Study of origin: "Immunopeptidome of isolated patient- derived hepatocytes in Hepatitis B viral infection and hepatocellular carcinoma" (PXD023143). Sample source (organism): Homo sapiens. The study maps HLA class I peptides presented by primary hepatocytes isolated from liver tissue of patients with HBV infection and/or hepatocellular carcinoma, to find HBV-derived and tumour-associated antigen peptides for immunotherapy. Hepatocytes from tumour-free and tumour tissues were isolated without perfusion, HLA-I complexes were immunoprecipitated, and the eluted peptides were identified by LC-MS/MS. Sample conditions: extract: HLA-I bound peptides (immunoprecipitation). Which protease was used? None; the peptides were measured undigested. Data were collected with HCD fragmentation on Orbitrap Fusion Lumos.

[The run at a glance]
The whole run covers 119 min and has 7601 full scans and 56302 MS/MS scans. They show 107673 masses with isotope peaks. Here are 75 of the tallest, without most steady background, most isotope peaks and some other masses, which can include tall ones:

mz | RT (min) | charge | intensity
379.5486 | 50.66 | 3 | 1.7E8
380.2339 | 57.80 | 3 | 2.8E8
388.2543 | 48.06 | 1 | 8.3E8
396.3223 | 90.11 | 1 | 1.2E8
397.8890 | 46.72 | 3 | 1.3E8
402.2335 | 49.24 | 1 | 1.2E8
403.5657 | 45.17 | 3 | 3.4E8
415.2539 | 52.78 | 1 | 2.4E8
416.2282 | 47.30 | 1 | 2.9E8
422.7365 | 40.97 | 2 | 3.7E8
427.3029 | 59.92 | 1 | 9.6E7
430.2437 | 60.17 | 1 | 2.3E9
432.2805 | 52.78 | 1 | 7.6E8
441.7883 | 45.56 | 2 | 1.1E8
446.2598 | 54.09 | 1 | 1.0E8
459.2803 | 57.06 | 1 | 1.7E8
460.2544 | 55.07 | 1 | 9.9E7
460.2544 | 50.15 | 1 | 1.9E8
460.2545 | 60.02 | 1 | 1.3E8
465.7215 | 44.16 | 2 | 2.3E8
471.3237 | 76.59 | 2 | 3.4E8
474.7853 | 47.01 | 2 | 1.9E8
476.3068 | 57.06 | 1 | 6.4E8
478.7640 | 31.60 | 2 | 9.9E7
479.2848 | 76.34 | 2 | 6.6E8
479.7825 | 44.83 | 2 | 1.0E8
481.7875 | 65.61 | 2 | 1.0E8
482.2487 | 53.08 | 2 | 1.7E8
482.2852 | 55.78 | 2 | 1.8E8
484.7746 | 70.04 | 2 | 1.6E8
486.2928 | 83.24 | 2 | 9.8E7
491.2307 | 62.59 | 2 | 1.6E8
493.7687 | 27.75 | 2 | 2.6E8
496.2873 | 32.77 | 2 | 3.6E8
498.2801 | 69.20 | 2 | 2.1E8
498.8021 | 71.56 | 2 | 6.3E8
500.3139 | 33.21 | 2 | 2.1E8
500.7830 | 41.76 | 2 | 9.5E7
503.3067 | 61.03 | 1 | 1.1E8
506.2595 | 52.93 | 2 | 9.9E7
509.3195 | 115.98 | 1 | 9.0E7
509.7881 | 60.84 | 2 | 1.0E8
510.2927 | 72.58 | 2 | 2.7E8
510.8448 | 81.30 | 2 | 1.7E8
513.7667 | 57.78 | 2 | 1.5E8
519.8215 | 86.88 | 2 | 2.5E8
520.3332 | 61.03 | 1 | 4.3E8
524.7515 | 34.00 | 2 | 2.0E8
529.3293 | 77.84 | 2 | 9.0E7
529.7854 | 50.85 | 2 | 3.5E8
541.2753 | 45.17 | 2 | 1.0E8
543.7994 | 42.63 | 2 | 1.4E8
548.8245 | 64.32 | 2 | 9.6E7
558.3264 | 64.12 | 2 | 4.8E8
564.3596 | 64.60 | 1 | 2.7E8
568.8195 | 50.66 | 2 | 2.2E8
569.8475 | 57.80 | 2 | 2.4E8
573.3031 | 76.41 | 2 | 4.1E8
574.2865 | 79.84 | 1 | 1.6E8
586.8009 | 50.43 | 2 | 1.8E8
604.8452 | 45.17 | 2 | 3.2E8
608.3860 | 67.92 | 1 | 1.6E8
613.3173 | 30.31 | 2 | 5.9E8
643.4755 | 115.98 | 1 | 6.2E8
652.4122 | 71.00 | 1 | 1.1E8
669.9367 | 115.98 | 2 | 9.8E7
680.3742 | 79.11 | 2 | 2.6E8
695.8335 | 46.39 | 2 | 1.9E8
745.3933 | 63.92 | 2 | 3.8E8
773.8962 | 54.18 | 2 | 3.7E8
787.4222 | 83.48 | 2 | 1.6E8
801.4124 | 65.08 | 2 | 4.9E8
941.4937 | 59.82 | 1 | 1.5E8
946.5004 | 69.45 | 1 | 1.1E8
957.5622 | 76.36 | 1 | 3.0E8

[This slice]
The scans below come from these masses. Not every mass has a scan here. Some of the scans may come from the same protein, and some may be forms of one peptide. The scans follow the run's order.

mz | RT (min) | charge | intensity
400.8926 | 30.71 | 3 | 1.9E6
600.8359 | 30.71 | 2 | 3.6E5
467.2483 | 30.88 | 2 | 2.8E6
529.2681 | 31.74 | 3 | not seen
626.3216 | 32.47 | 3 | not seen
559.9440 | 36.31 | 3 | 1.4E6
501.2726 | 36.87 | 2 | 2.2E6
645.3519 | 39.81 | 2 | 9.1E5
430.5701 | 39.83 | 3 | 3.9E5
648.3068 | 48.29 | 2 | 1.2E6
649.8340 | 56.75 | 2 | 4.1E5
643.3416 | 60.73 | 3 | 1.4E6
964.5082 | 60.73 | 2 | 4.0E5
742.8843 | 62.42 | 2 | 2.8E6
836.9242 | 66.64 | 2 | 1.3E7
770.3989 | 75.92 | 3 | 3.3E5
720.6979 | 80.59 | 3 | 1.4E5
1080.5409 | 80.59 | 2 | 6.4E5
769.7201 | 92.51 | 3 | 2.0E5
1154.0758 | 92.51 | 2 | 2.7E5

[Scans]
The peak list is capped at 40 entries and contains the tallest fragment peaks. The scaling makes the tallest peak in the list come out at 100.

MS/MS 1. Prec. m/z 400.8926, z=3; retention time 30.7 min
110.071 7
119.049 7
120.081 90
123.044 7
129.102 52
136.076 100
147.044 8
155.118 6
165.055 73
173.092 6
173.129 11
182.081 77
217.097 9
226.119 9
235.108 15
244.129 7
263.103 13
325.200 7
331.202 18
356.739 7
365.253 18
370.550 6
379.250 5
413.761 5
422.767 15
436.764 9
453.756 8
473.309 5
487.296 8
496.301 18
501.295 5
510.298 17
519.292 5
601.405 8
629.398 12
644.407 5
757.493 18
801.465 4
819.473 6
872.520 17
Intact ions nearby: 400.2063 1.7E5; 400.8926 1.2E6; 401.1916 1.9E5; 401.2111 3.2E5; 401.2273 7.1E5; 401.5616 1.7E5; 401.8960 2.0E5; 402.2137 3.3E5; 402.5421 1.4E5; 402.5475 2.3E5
Top candidate: FDKKTKASLY
Confidence: firm
Could also be: none in contention
Source protein: Hydroxymethylglutaryl-CoA synthase, mitochondrial (HMGCS2, P54868)
Interpreted peaks: 136.076 -> imm. Y; 120.081 -> imm. F; 182.081 -> y1; 510.298 -> b9 2+; 235.108 -> a2; 263.103 -> b2; 453.756 -> b8 2+; 244.129 -> int. DK; 819.473 -> b7; 501.295 -> b9-H2O 2+; 519.292 -> b4; 801.465 -> b7-H2O

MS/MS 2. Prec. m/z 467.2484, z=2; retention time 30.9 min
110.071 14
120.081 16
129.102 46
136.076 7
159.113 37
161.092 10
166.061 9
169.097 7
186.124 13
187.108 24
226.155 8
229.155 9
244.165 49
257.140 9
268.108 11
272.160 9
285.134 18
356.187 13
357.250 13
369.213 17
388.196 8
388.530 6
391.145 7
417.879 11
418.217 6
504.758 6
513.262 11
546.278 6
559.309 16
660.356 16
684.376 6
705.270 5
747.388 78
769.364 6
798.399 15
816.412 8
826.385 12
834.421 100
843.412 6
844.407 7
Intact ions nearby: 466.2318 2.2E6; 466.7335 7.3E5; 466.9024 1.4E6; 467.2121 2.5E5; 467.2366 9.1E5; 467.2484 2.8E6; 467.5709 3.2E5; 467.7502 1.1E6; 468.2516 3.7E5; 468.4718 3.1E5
Top candidate: VSSTSDLPK
Confidence: firm
Could also be: none in contention
Source protein: Hydroxymethylglutaryl-CoA synthase, mitochondrial (HMGCS2, P54868)
Interpreted peaks: 834.421 -> y8; 747.388 -> y7; 244.165 -> y2; 129.102 -> y1-H2O; 159.113 -> a2; 187.108 -> b2; 559.309 -> y5; 660.356 -> y6; 357.250 -> y3; 226.155 -> y2-H2O; 816.412 -> y8-H2O; 391.145 -> int. STSD; 169.097 -> b2-H2O

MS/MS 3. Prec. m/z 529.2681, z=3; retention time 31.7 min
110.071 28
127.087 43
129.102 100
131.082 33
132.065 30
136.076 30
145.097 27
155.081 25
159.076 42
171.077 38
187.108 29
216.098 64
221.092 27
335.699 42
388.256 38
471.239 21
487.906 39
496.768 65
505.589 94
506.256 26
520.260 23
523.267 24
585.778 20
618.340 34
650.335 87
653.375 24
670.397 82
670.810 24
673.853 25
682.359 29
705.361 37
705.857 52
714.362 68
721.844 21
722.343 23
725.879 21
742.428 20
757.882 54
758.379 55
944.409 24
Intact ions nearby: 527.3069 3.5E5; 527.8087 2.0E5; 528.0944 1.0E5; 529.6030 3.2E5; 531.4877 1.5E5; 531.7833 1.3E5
Top candidate: ASQDM(+15.99)FDKKTKASL
Confidence: good
Could also be: none in contention
Source protein: Hydroxymethylglutaryl-CoA synthase, mitochondrial (HMGCS2, P54868)
Interpreted peaks: 505.589 -> y13 3+; 650.335 -> y11 2+; 714.362 -> y12 2+; 758.379 -> y13 2+ M+1; 757.882 -> y13 2+; 705.857 -> y12-NH3 2+; 159.076 -> b2; 388.256 -> y7 2+; 705.361 -> y12-H2O 2+; 618.340 -> y11-CH4SO 2+; 131.082 -> a2; 523.267 -> parent-H2O 3+; 725.879 -> y13-CH4SO 2+

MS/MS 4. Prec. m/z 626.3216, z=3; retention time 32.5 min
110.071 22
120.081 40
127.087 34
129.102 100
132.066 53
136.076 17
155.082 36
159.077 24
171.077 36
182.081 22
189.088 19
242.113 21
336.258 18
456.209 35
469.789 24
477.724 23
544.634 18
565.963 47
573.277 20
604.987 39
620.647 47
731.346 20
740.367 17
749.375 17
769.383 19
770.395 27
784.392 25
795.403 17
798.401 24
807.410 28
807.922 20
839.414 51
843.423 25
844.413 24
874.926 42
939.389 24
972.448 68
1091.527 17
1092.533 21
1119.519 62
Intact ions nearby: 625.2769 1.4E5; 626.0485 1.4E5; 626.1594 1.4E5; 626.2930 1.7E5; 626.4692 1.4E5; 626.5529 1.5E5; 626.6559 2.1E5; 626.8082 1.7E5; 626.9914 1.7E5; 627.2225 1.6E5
Top candidate: KASQDM(+15.99)FDKKTKASLY
Confidence: good
Could also be: none in contention
Source protein: Hydroxymethylglutaryl-CoA synthase, mitochondrial (HMGCS2, P54868)
Interpreted peaks: 839.414 -> y14 2+; 620.647 -> parent-NH3 3+; 874.926 -> y15 2+; 120.081 -> imm. F; 604.987 -> parent-CH4SO 3+; 807.410 -> y14-CH4SO 2+; 469.789 -> y8 2+; 939.389 -> b8; 182.081 -> y1; 136.076 -> imm. Y

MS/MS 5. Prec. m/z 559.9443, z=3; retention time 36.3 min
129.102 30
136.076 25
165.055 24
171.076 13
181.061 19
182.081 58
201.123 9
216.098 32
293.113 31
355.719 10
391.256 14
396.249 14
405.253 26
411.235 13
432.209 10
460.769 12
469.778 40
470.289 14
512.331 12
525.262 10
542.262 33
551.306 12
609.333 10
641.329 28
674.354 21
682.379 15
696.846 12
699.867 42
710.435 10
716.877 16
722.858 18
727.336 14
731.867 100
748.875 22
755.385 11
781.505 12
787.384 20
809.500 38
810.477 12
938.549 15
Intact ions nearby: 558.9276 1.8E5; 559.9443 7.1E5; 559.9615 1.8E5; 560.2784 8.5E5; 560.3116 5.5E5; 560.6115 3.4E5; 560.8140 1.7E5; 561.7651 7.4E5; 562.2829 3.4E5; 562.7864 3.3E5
Top candidate: SQDM(+15.99)FDKKTKASLY
Confidence: good
Could also be: none in contention
Source protein: Hydroxymethylglutaryl-CoA synthase, mitochondrial (HMGCS2, P54868)
Interpreted peaks: 731.867 -> y12 2+; 182.081 -> y1; 699.867 -> y12-CH4SO 2+; 216.098 -> b2; 136.076 -> imm. Y; 748.875 -> b13 2+; 674.354 -> y11 2+; 787.384 -> y13-NH3 2+; 722.858 -> y12-H2O 2+; 682.379 -> y6; 810.477 -> y7; 201.123 -> int. SL

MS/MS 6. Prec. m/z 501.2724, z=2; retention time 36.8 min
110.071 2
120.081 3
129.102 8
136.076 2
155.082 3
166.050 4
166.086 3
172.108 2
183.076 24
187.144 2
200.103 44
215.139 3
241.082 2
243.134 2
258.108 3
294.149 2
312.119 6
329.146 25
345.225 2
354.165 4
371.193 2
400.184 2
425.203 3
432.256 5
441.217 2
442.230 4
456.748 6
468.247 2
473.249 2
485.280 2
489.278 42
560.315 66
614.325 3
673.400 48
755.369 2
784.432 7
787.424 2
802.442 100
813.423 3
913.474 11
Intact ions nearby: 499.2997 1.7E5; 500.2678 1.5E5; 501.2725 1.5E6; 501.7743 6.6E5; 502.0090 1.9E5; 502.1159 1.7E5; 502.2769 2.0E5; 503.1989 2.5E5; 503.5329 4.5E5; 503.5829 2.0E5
Top candidate: AQELAGSRIG
Confidence: firm
Could also be: none in contention
Source protein: Hydroxymethylglutaryl-CoA synthase, mitochondrial (HMGCS2, P54868)
Interpreted peaks: 802.442 -> y8; 560.315 -> y6; 673.400 -> y7; 200.103 -> b2; 489.278 -> y5; 329.146 -> b3; 183.076 -> b2-NH3; 913.474 -> y9-NH3; 784.432 -> y8-H2O; 456.748 -> y9-H2O 2+; 312.119 -> b3-NH3; 432.256 -> y4; 442.230 -> b4; 425.203 -> b4-NH3; 258.108 -> int. QE; 215.139 -> int. EL-CO; 813.423 -> b8; 172.108 -> a2; 371.193 -> int. QEL; 243.134 -> int. EL; 345.225 -> y3

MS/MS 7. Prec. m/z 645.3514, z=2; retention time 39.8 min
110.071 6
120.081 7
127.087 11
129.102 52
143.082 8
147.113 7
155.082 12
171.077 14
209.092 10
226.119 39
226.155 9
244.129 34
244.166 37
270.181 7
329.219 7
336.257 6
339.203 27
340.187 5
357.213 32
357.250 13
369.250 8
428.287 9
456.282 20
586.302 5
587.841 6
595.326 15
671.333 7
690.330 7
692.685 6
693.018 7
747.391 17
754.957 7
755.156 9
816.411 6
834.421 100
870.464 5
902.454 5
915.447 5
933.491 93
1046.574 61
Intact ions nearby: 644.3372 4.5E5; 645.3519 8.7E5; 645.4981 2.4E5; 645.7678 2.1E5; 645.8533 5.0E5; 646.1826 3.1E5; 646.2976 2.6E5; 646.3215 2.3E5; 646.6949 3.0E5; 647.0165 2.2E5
Against scan 2, the neutral mass is about 356.21 Da heavier. The peaks in common include scan 2's y2, y3, y7 and y8.
Top candidate: DKLVSSTSDLPK
Confidence: firm
Could also be: none in contention
Source protein: Hydroxymethylglutaryl-CoA synthase, mitochondrial (HMGCS2, P54868)
Interpreted peaks: 834.421 -> y8; 933.491 -> y9; 1046.574 -> y10; 129.102 -> y1-H2O; 226.119 -> b2-H2O; 244.166 -> y2; 244.129 -> b2; 357.213 -> b3; 339.203 -> b3-H2O; 456.282 -> b4; 747.391 -> y7; 357.250 -> y3; 226.155 -> y2-H2O; 428.287 -> a4; 147.113 -> y1; 329.219 -> a3; 816.411 -> y8-H2O; 587.841 -> y11 2+; 340.187 -> b3-NH3; 915.447 -> b9-H2O

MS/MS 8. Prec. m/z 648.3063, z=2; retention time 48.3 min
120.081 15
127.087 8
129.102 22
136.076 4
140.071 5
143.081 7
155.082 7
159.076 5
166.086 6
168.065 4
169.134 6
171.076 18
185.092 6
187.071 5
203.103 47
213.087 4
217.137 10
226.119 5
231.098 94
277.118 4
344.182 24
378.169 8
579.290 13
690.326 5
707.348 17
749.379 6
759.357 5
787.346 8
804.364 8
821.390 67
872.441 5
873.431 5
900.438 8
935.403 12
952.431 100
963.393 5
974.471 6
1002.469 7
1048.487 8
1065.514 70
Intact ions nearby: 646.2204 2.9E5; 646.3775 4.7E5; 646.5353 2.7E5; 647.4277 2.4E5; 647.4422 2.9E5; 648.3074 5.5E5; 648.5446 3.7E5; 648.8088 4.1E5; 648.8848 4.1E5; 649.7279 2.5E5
Top candidate: TEIMNQREQF
Confidence: firm
Could also be: none in contention
Source protein: Hydroxymethylglutaryl-CoA synthase, mitochondrial (HMGCS2, P54868)
Interpreted peaks: 952.431 -> y7; 231.098 -> b2; 1065.514 -> y8; 821.390 -> y6; 203.103 -> a2; 344.182 -> b3; 707.348 -> y5; 120.081 -> imm. F; 579.290 -> y4; 935.403 -> y7-NH3; 804.364 -> y6-NH3; 1048.487 -> y8-NH3; 1002.469 -> b8; 166.086 -> y1; 974.471 -> a8; 873.431 -> b7; 690.326 -> y5-NH3; 277.118 -> y2-NH3; 213.087 -> b2-H2O

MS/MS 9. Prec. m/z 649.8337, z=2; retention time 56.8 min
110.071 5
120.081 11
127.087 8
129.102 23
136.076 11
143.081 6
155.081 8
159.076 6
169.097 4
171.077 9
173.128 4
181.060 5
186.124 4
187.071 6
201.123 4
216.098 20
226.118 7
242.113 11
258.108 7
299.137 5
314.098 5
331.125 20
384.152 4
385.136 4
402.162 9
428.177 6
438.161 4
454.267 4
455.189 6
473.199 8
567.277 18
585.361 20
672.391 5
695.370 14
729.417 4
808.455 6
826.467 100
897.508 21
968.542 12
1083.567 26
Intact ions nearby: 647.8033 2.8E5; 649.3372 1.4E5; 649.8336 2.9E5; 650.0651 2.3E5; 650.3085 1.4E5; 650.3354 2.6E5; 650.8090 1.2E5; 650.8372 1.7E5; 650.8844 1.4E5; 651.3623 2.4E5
Top candidate: SQDAAPGSPLDKL
Confidence: firm
Could also be: none in contention
Source protein: Hydroxymethylglutaryl-CoA synthase, mitochondrial (HMGCS2, P54868)
Interpreted peaks: 826.467 -> y8; 1083.567 -> y11; 897.508 -> y9; 216.098 -> b2; 331.125 -> b3; 585.361 -> y5; 567.277 -> int. PGSPLD; 968.542 -> y10; 242.113 -> int. PGS; 402.162 -> b4; 155.081 -> int. PG; 127.087 -> int. PG-CO; 473.199 -> b5; 226.118 -> int. APG; 258.108 -> int. DAA; 455.189 -> b5-H2O; 187.071 -> int. DA; 143.081 -> int. AA; 808.455 -> y8-H2O; 159.076 -> int. DA-CO; 314.098 -> b3-NH3; 672.391 -> y6; 385.136 -> b4-NH3; 454.267 -> int. PLDK; 729.417 -> y7; 384.152 -> b4-H2O; 169.097 -> int. AP

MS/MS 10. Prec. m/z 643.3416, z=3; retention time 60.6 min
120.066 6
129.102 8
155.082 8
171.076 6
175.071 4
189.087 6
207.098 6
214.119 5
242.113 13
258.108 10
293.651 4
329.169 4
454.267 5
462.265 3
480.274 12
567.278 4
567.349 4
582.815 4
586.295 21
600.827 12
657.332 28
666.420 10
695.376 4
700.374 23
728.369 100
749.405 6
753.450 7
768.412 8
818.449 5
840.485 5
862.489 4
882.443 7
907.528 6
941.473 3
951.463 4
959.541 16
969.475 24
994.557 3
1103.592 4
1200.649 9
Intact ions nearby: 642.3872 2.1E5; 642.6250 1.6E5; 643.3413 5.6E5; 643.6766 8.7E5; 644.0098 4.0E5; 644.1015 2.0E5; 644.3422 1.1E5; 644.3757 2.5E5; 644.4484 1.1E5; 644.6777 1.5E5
Top candidate: RVSQDAAPGSPLDKLVSST
Confidence: firm
Could also be: none in contention
Source protein: Hydroxymethylglutaryl-CoA synthase, mitochondrial (HMGCS2, P54868)
Interpreted peaks: 728.369 -> b7; 657.332 -> b6; 969.475 -> b10; 700.374 -> a7; 586.295 -> b5; 959.541 -> y9; 242.113 -> int. PGS; 600.827 -> y12 2+; 480.274 -> y9 2+; 258.108 -> int. DAA; 666.420 -> int. PLDKLV; 1200.649 -> y12; 155.082 -> int. PG; 768.412 -> b15 2+; 882.443 -> b9; 189.087 -> y2-H2O; 749.405 -> y7; 207.098 -> y2; 120.066 -> y1; 454.267 -> int. PLDK; 329.169 -> b6 2+; 293.651 -> b5 2+; 567.278 -> int. PGSPLD; 951.463 -> b10-H2O; 1103.592 -> y11; 567.349 -> int. PLDKL; 862.489 -> y8; 175.071 -> int. SS

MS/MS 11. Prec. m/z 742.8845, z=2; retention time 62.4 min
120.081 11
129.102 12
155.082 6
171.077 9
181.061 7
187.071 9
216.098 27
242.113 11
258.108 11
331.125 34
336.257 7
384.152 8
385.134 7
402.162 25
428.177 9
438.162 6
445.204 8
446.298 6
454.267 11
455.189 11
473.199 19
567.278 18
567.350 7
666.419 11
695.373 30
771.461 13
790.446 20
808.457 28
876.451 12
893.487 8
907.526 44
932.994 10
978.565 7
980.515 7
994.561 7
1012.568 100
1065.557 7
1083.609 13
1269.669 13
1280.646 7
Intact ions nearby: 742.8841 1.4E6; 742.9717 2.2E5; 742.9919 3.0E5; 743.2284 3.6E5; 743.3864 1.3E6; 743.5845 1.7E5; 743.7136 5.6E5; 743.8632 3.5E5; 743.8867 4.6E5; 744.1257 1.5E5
Against scan 9, this peptide measures about 186.10 Da heavier. The peaks in common include scan 9's b2, b3, b4 and b5. Shifted by that mass: that scan's y5 to 771.461 (y7 here), y8 to 1012.568 (y10 here), y9 to 1083.609 (y11 here), y11 to 1269.669 (y13 here).
Top candidate: SQDAAPGSPLDKLVS
Confidence: firm
Could also be: none in contention
Source protein: Hydroxymethylglutaryl-CoA synthase, mitochondrial (HMGCS2, P54868)
Interpreted peaks: 1012.568 -> y10; 331.125 -> b3; 216.098 -> b2; 402.162 -> b4; 473.199 -> b5; 567.278 -> int. PGSPLD; 1083.609 -> y11; 1269.669 -> y13; 771.461 -> y7; 258.108 -> int. DAA; 455.189 -> b5-H2O; 454.267 -> int. PLDK; 242.113 -> int. PGS; 666.419 -> int. PLDKLV; 187.071 -> int. DA; 384.152 -> b4-H2O; 445.204 -> a5; 567.350 -> int. PLDKL; 994.561 -> y10-H2O; 1280.646 -> b13; 385.134 -> b4-NH3; 155.082 -> int. PG; 446.298 -> y4

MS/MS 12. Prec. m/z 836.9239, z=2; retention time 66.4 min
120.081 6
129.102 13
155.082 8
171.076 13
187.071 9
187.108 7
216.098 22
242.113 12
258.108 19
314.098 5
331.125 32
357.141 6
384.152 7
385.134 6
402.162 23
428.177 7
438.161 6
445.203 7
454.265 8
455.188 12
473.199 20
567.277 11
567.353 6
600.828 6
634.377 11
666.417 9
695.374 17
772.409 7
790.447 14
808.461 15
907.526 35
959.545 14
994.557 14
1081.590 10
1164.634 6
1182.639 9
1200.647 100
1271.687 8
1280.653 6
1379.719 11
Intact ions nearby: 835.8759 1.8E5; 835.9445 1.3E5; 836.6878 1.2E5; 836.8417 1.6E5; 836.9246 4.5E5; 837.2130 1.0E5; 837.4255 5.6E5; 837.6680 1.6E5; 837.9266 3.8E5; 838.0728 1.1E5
Against scan 11, the neutral mass is about 188.08 Da heavier. The peaks in common include that scan's b2, b3, b4, b5 and b13. Shifted by that mass: scan 11's y4 to 634.377 (y6 here), y7 to 959.545 (y9 here), y10 to 1200.647 (y12 here), y11 to 1271.687 (y13 here).
Top candidate: SQDAAPGSPLDKLVSST
Confidence: firm
Could also be: none in contention
Source protein: Hydroxymethylglutaryl-CoA synthase, mitochondrial (HMGCS2, P54868)
Interpreted peaks: 1200.647 -> y12; 331.125 -> b3; 402.162 -> b4; 216.098 -> b2; 473.199 -> b5; 258.108 -> int. DAA; 959.545 -> y9; 242.113 -> int. PGS; 455.188 -> b5-H2O; 1379.719 -> b14; 634.377 -> y6; 567.277 -> int. PGSPLD; 187.071 -> int. DA; 1182.639 -> y12-H2O; 666.417 -> int. PLDKLV; 454.265 -> int. PLDK; 1271.687 -> y13; 155.082 -> int. PG; 445.203 -> a5; 384.152 -> b4-H2O; 187.108 -> int. VS; 385.134 -> b4-NH3; 567.353 -> int. PLDKL; 1280.653 -> b13; 600.828 -> y12 2+; 314.098 -> b3-NH3

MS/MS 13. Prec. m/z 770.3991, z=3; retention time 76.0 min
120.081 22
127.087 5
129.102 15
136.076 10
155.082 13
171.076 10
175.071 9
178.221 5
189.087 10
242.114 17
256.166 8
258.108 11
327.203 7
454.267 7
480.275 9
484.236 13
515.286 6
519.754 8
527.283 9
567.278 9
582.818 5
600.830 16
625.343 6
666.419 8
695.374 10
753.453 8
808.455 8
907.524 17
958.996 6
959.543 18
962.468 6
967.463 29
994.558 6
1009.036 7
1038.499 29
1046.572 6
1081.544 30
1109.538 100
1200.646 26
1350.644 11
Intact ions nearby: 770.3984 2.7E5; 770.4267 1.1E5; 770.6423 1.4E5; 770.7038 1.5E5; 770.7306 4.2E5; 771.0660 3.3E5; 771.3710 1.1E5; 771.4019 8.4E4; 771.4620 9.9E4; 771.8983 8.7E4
Compared with scan 10, this peptide measures about 381.17 Da heavier. Shared peaks include that scan's y9, y9 2+, y12 and y12 2+. Moved by the same mass, divided by the ion's charge: that scan's b5 to 967.463 (b8 here), b5 2+ to 484.236 (b8 2+ here), b6 to 1038.499 (b9 here), b6 2+ to 519.754 (b9 2+ here), b7 to 1109.538 (b10 here).
Top candidate: FSFRVSQDAAPGSPLDKLVSST
Confidence: good
Could also be: none in contention
Source protein: Hydroxymethylglutaryl-CoA synthase, mitochondrial (HMGCS2, P54868)
Interpreted peaks: 1109.538 -> b10; 1081.544 -> a10; 1038.499 -> b9; 967.463 -> b8; 1200.646 -> y12; 120.081 -> imm. F; 959.543 -> y9; 242.114 -> int. PGS; 600.830 -> y12 2+; 484.236 -> b8 2+; 155.082 -> int. PG; 258.108 -> int. DAA; 1350.644 -> b13; 189.087 -> y2-H2O; 567.278 -> int. PGSPLD; 480.275 -> y9 2+; 175.071 -> int. SS; 666.419 -> int. PLDKLV; 519.754 -> b9 2+; 454.267 -> int. PLDK; 958.996 -> b18 2+; 1046.572 -> y10; 127.087 -> int. PG-CO

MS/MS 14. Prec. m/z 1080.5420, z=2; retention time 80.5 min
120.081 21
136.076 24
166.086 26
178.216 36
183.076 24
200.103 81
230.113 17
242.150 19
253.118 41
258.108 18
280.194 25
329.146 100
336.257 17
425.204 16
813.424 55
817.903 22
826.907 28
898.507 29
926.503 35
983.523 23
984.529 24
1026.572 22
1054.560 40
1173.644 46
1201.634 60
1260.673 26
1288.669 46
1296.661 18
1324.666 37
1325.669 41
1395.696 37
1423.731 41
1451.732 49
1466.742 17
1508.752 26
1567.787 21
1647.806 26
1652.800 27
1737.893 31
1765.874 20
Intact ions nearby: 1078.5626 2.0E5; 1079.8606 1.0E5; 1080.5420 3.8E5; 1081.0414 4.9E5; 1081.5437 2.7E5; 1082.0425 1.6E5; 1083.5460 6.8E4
Against scan 6, the neutral mass is about 1158.54 Da heavier. The peaks in common include that scan's b2, b3 and b8. Moved by the same mass: that scan's y5 to 1647.806 (y17 here).
Top candidate: AQELAGSRIGAFSYGSGLAASF
Confidence: firm
Could also be: none in contention
Source protein: Hydroxymethylglutaryl-CoA synthase, mitochondrial (HMGCS2, P54868)
Interpreted peaks: 329.146 -> b3; 200.103 -> b2; 1201.634 -> b12; 813.424 -> b8; 1451.732 -> b14; 1173.644 -> a12; 1288.669 -> b13; 253.118 -> y2; 1423.731 -> a14; 1054.560 -> b11; 926.503 -> b9; 1737.893 -> a18; 898.507 -> a9; 826.907 -> b17 2+; 1652.800 -> b17; 1260.673 -> a13; 1647.806 -> y17; 1508.752 -> b15; 166.086 -> y1; 136.076 -> imm. Y; 984.529 -> b10 M+1; 183.076 -> b2-NH3; 983.523 -> b10; 1026.572 -> a11; 817.903 -> b17-H2O 2+; 120.081 -> imm. F; 1765.874 -> b18; 242.150 -> int. LAG; 258.108 -> int. QE; 230.113 -> int. AAS; 425.204 -> b4-NH3

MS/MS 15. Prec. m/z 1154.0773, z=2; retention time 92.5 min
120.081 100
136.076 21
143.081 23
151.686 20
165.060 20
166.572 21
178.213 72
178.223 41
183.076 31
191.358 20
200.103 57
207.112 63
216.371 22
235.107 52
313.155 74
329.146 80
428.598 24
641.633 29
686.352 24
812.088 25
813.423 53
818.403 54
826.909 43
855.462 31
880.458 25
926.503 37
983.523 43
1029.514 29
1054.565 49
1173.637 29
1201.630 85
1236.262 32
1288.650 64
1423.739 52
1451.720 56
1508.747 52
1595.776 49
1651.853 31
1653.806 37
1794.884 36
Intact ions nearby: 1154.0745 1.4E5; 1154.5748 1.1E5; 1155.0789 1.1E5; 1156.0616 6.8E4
Against scan 14, this peptide measures about 147.07 Da heavier. Shared peaks include that scan's b9, b10, b11, b12, b13, b14, b15 and b17 2+. Moved by the same mass: scan 14's y1 to 313.155 (y2 here), y17 to 1794.884 (y18 here).
Top candidate: AQELAGSRIGAFSYGSGLAASFF
Confidence: firm
Could also be: none in contention
Source protein: Hydroxymethylglutaryl-CoA synthase, mitochondrial (HMGCS2, P54868)
Interpreted peaks: 120.081 -> imm. F; 1201.630 -> b12; 329.146 -> b3; 313.155 -> y2; 1288.650 -> b13; 207.112 -> int. FS-CO; 200.103 -> b2; 1451.720 -> b14; 813.423 -> b8; 1423.739 -> a14; 1508.747 -> b15; 235.107 -> int. FS; 1054.565 -> b11; 1595.776 -> b16; 983.523 -> b10; 826.909 -> b17 2+; 926.503 -> b9; 1794.884 -> y18; 183.076 -> b2-NH3; 1173.637 -> a12; 143.081 -> int. AA; 136.076 -> imm. Y

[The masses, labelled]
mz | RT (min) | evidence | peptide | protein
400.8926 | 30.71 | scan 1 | FDKKTKASLY | HMGCS2
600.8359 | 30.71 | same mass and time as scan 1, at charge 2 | FDKKTKASLY | HMGCS2
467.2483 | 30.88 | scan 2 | VSSTSDLPK | HMGCS2
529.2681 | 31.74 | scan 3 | ASQDM(+15.99)FDKKTKASL | HMGCS2
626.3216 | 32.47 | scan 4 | KASQDM(+15.99)FDKKTKASLY | HMGCS2
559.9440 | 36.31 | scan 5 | SQDM(+15.99)FDKKTKASLY | HMGCS2
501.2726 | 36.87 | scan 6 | AQELAGSRIG | HMGCS2
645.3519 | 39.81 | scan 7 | DKLVSSTSDLPK | HMGCS2
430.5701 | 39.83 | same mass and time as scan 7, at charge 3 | DKLVSSTSDLPK | HMGCS2
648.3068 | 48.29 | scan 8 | TEIMNQREQF | HMGCS2
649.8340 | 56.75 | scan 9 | SQDAAPGSPLDKL | HMGCS2
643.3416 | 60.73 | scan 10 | RVSQDAAPGSPLDKLVSST | HMGCS2
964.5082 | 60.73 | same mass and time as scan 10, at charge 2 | RVSQDAAPGSPLDKLVSST | HMGCS2
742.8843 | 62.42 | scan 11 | SQDAAPGSPLDKLVS | HMGCS2
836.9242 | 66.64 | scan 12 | SQDAAPGSPLDKLVSST | HMGCS2
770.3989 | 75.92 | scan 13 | FSFRVSQDAAPGSPLDKLVSST | HMGCS2
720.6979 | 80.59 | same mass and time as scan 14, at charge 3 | AQELAGSRIGAFSYGSGLAASF | HMGCS2
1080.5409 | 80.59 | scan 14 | AQELAGSRIGAFSYGSGLAASF | HMGCS2
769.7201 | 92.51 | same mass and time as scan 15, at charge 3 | AQELAGSRIGAFSYGSGLAASFF | HMGCS2
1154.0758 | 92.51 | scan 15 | AQELAGSRIGAFSYGSGLAASFF | HMGCS2

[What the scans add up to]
- Scans 1, 2, 3, 4, 5, 6, 7, 8, 9, 10, 11, 12, 13, 14 and 15: 15 peptides of Hydroxymethylglutaryl-CoA synthase, mitochondrial (HMGCS2, P54868). These scans cover residues 358-373, 399-447 and 461-470 of its 508 residues.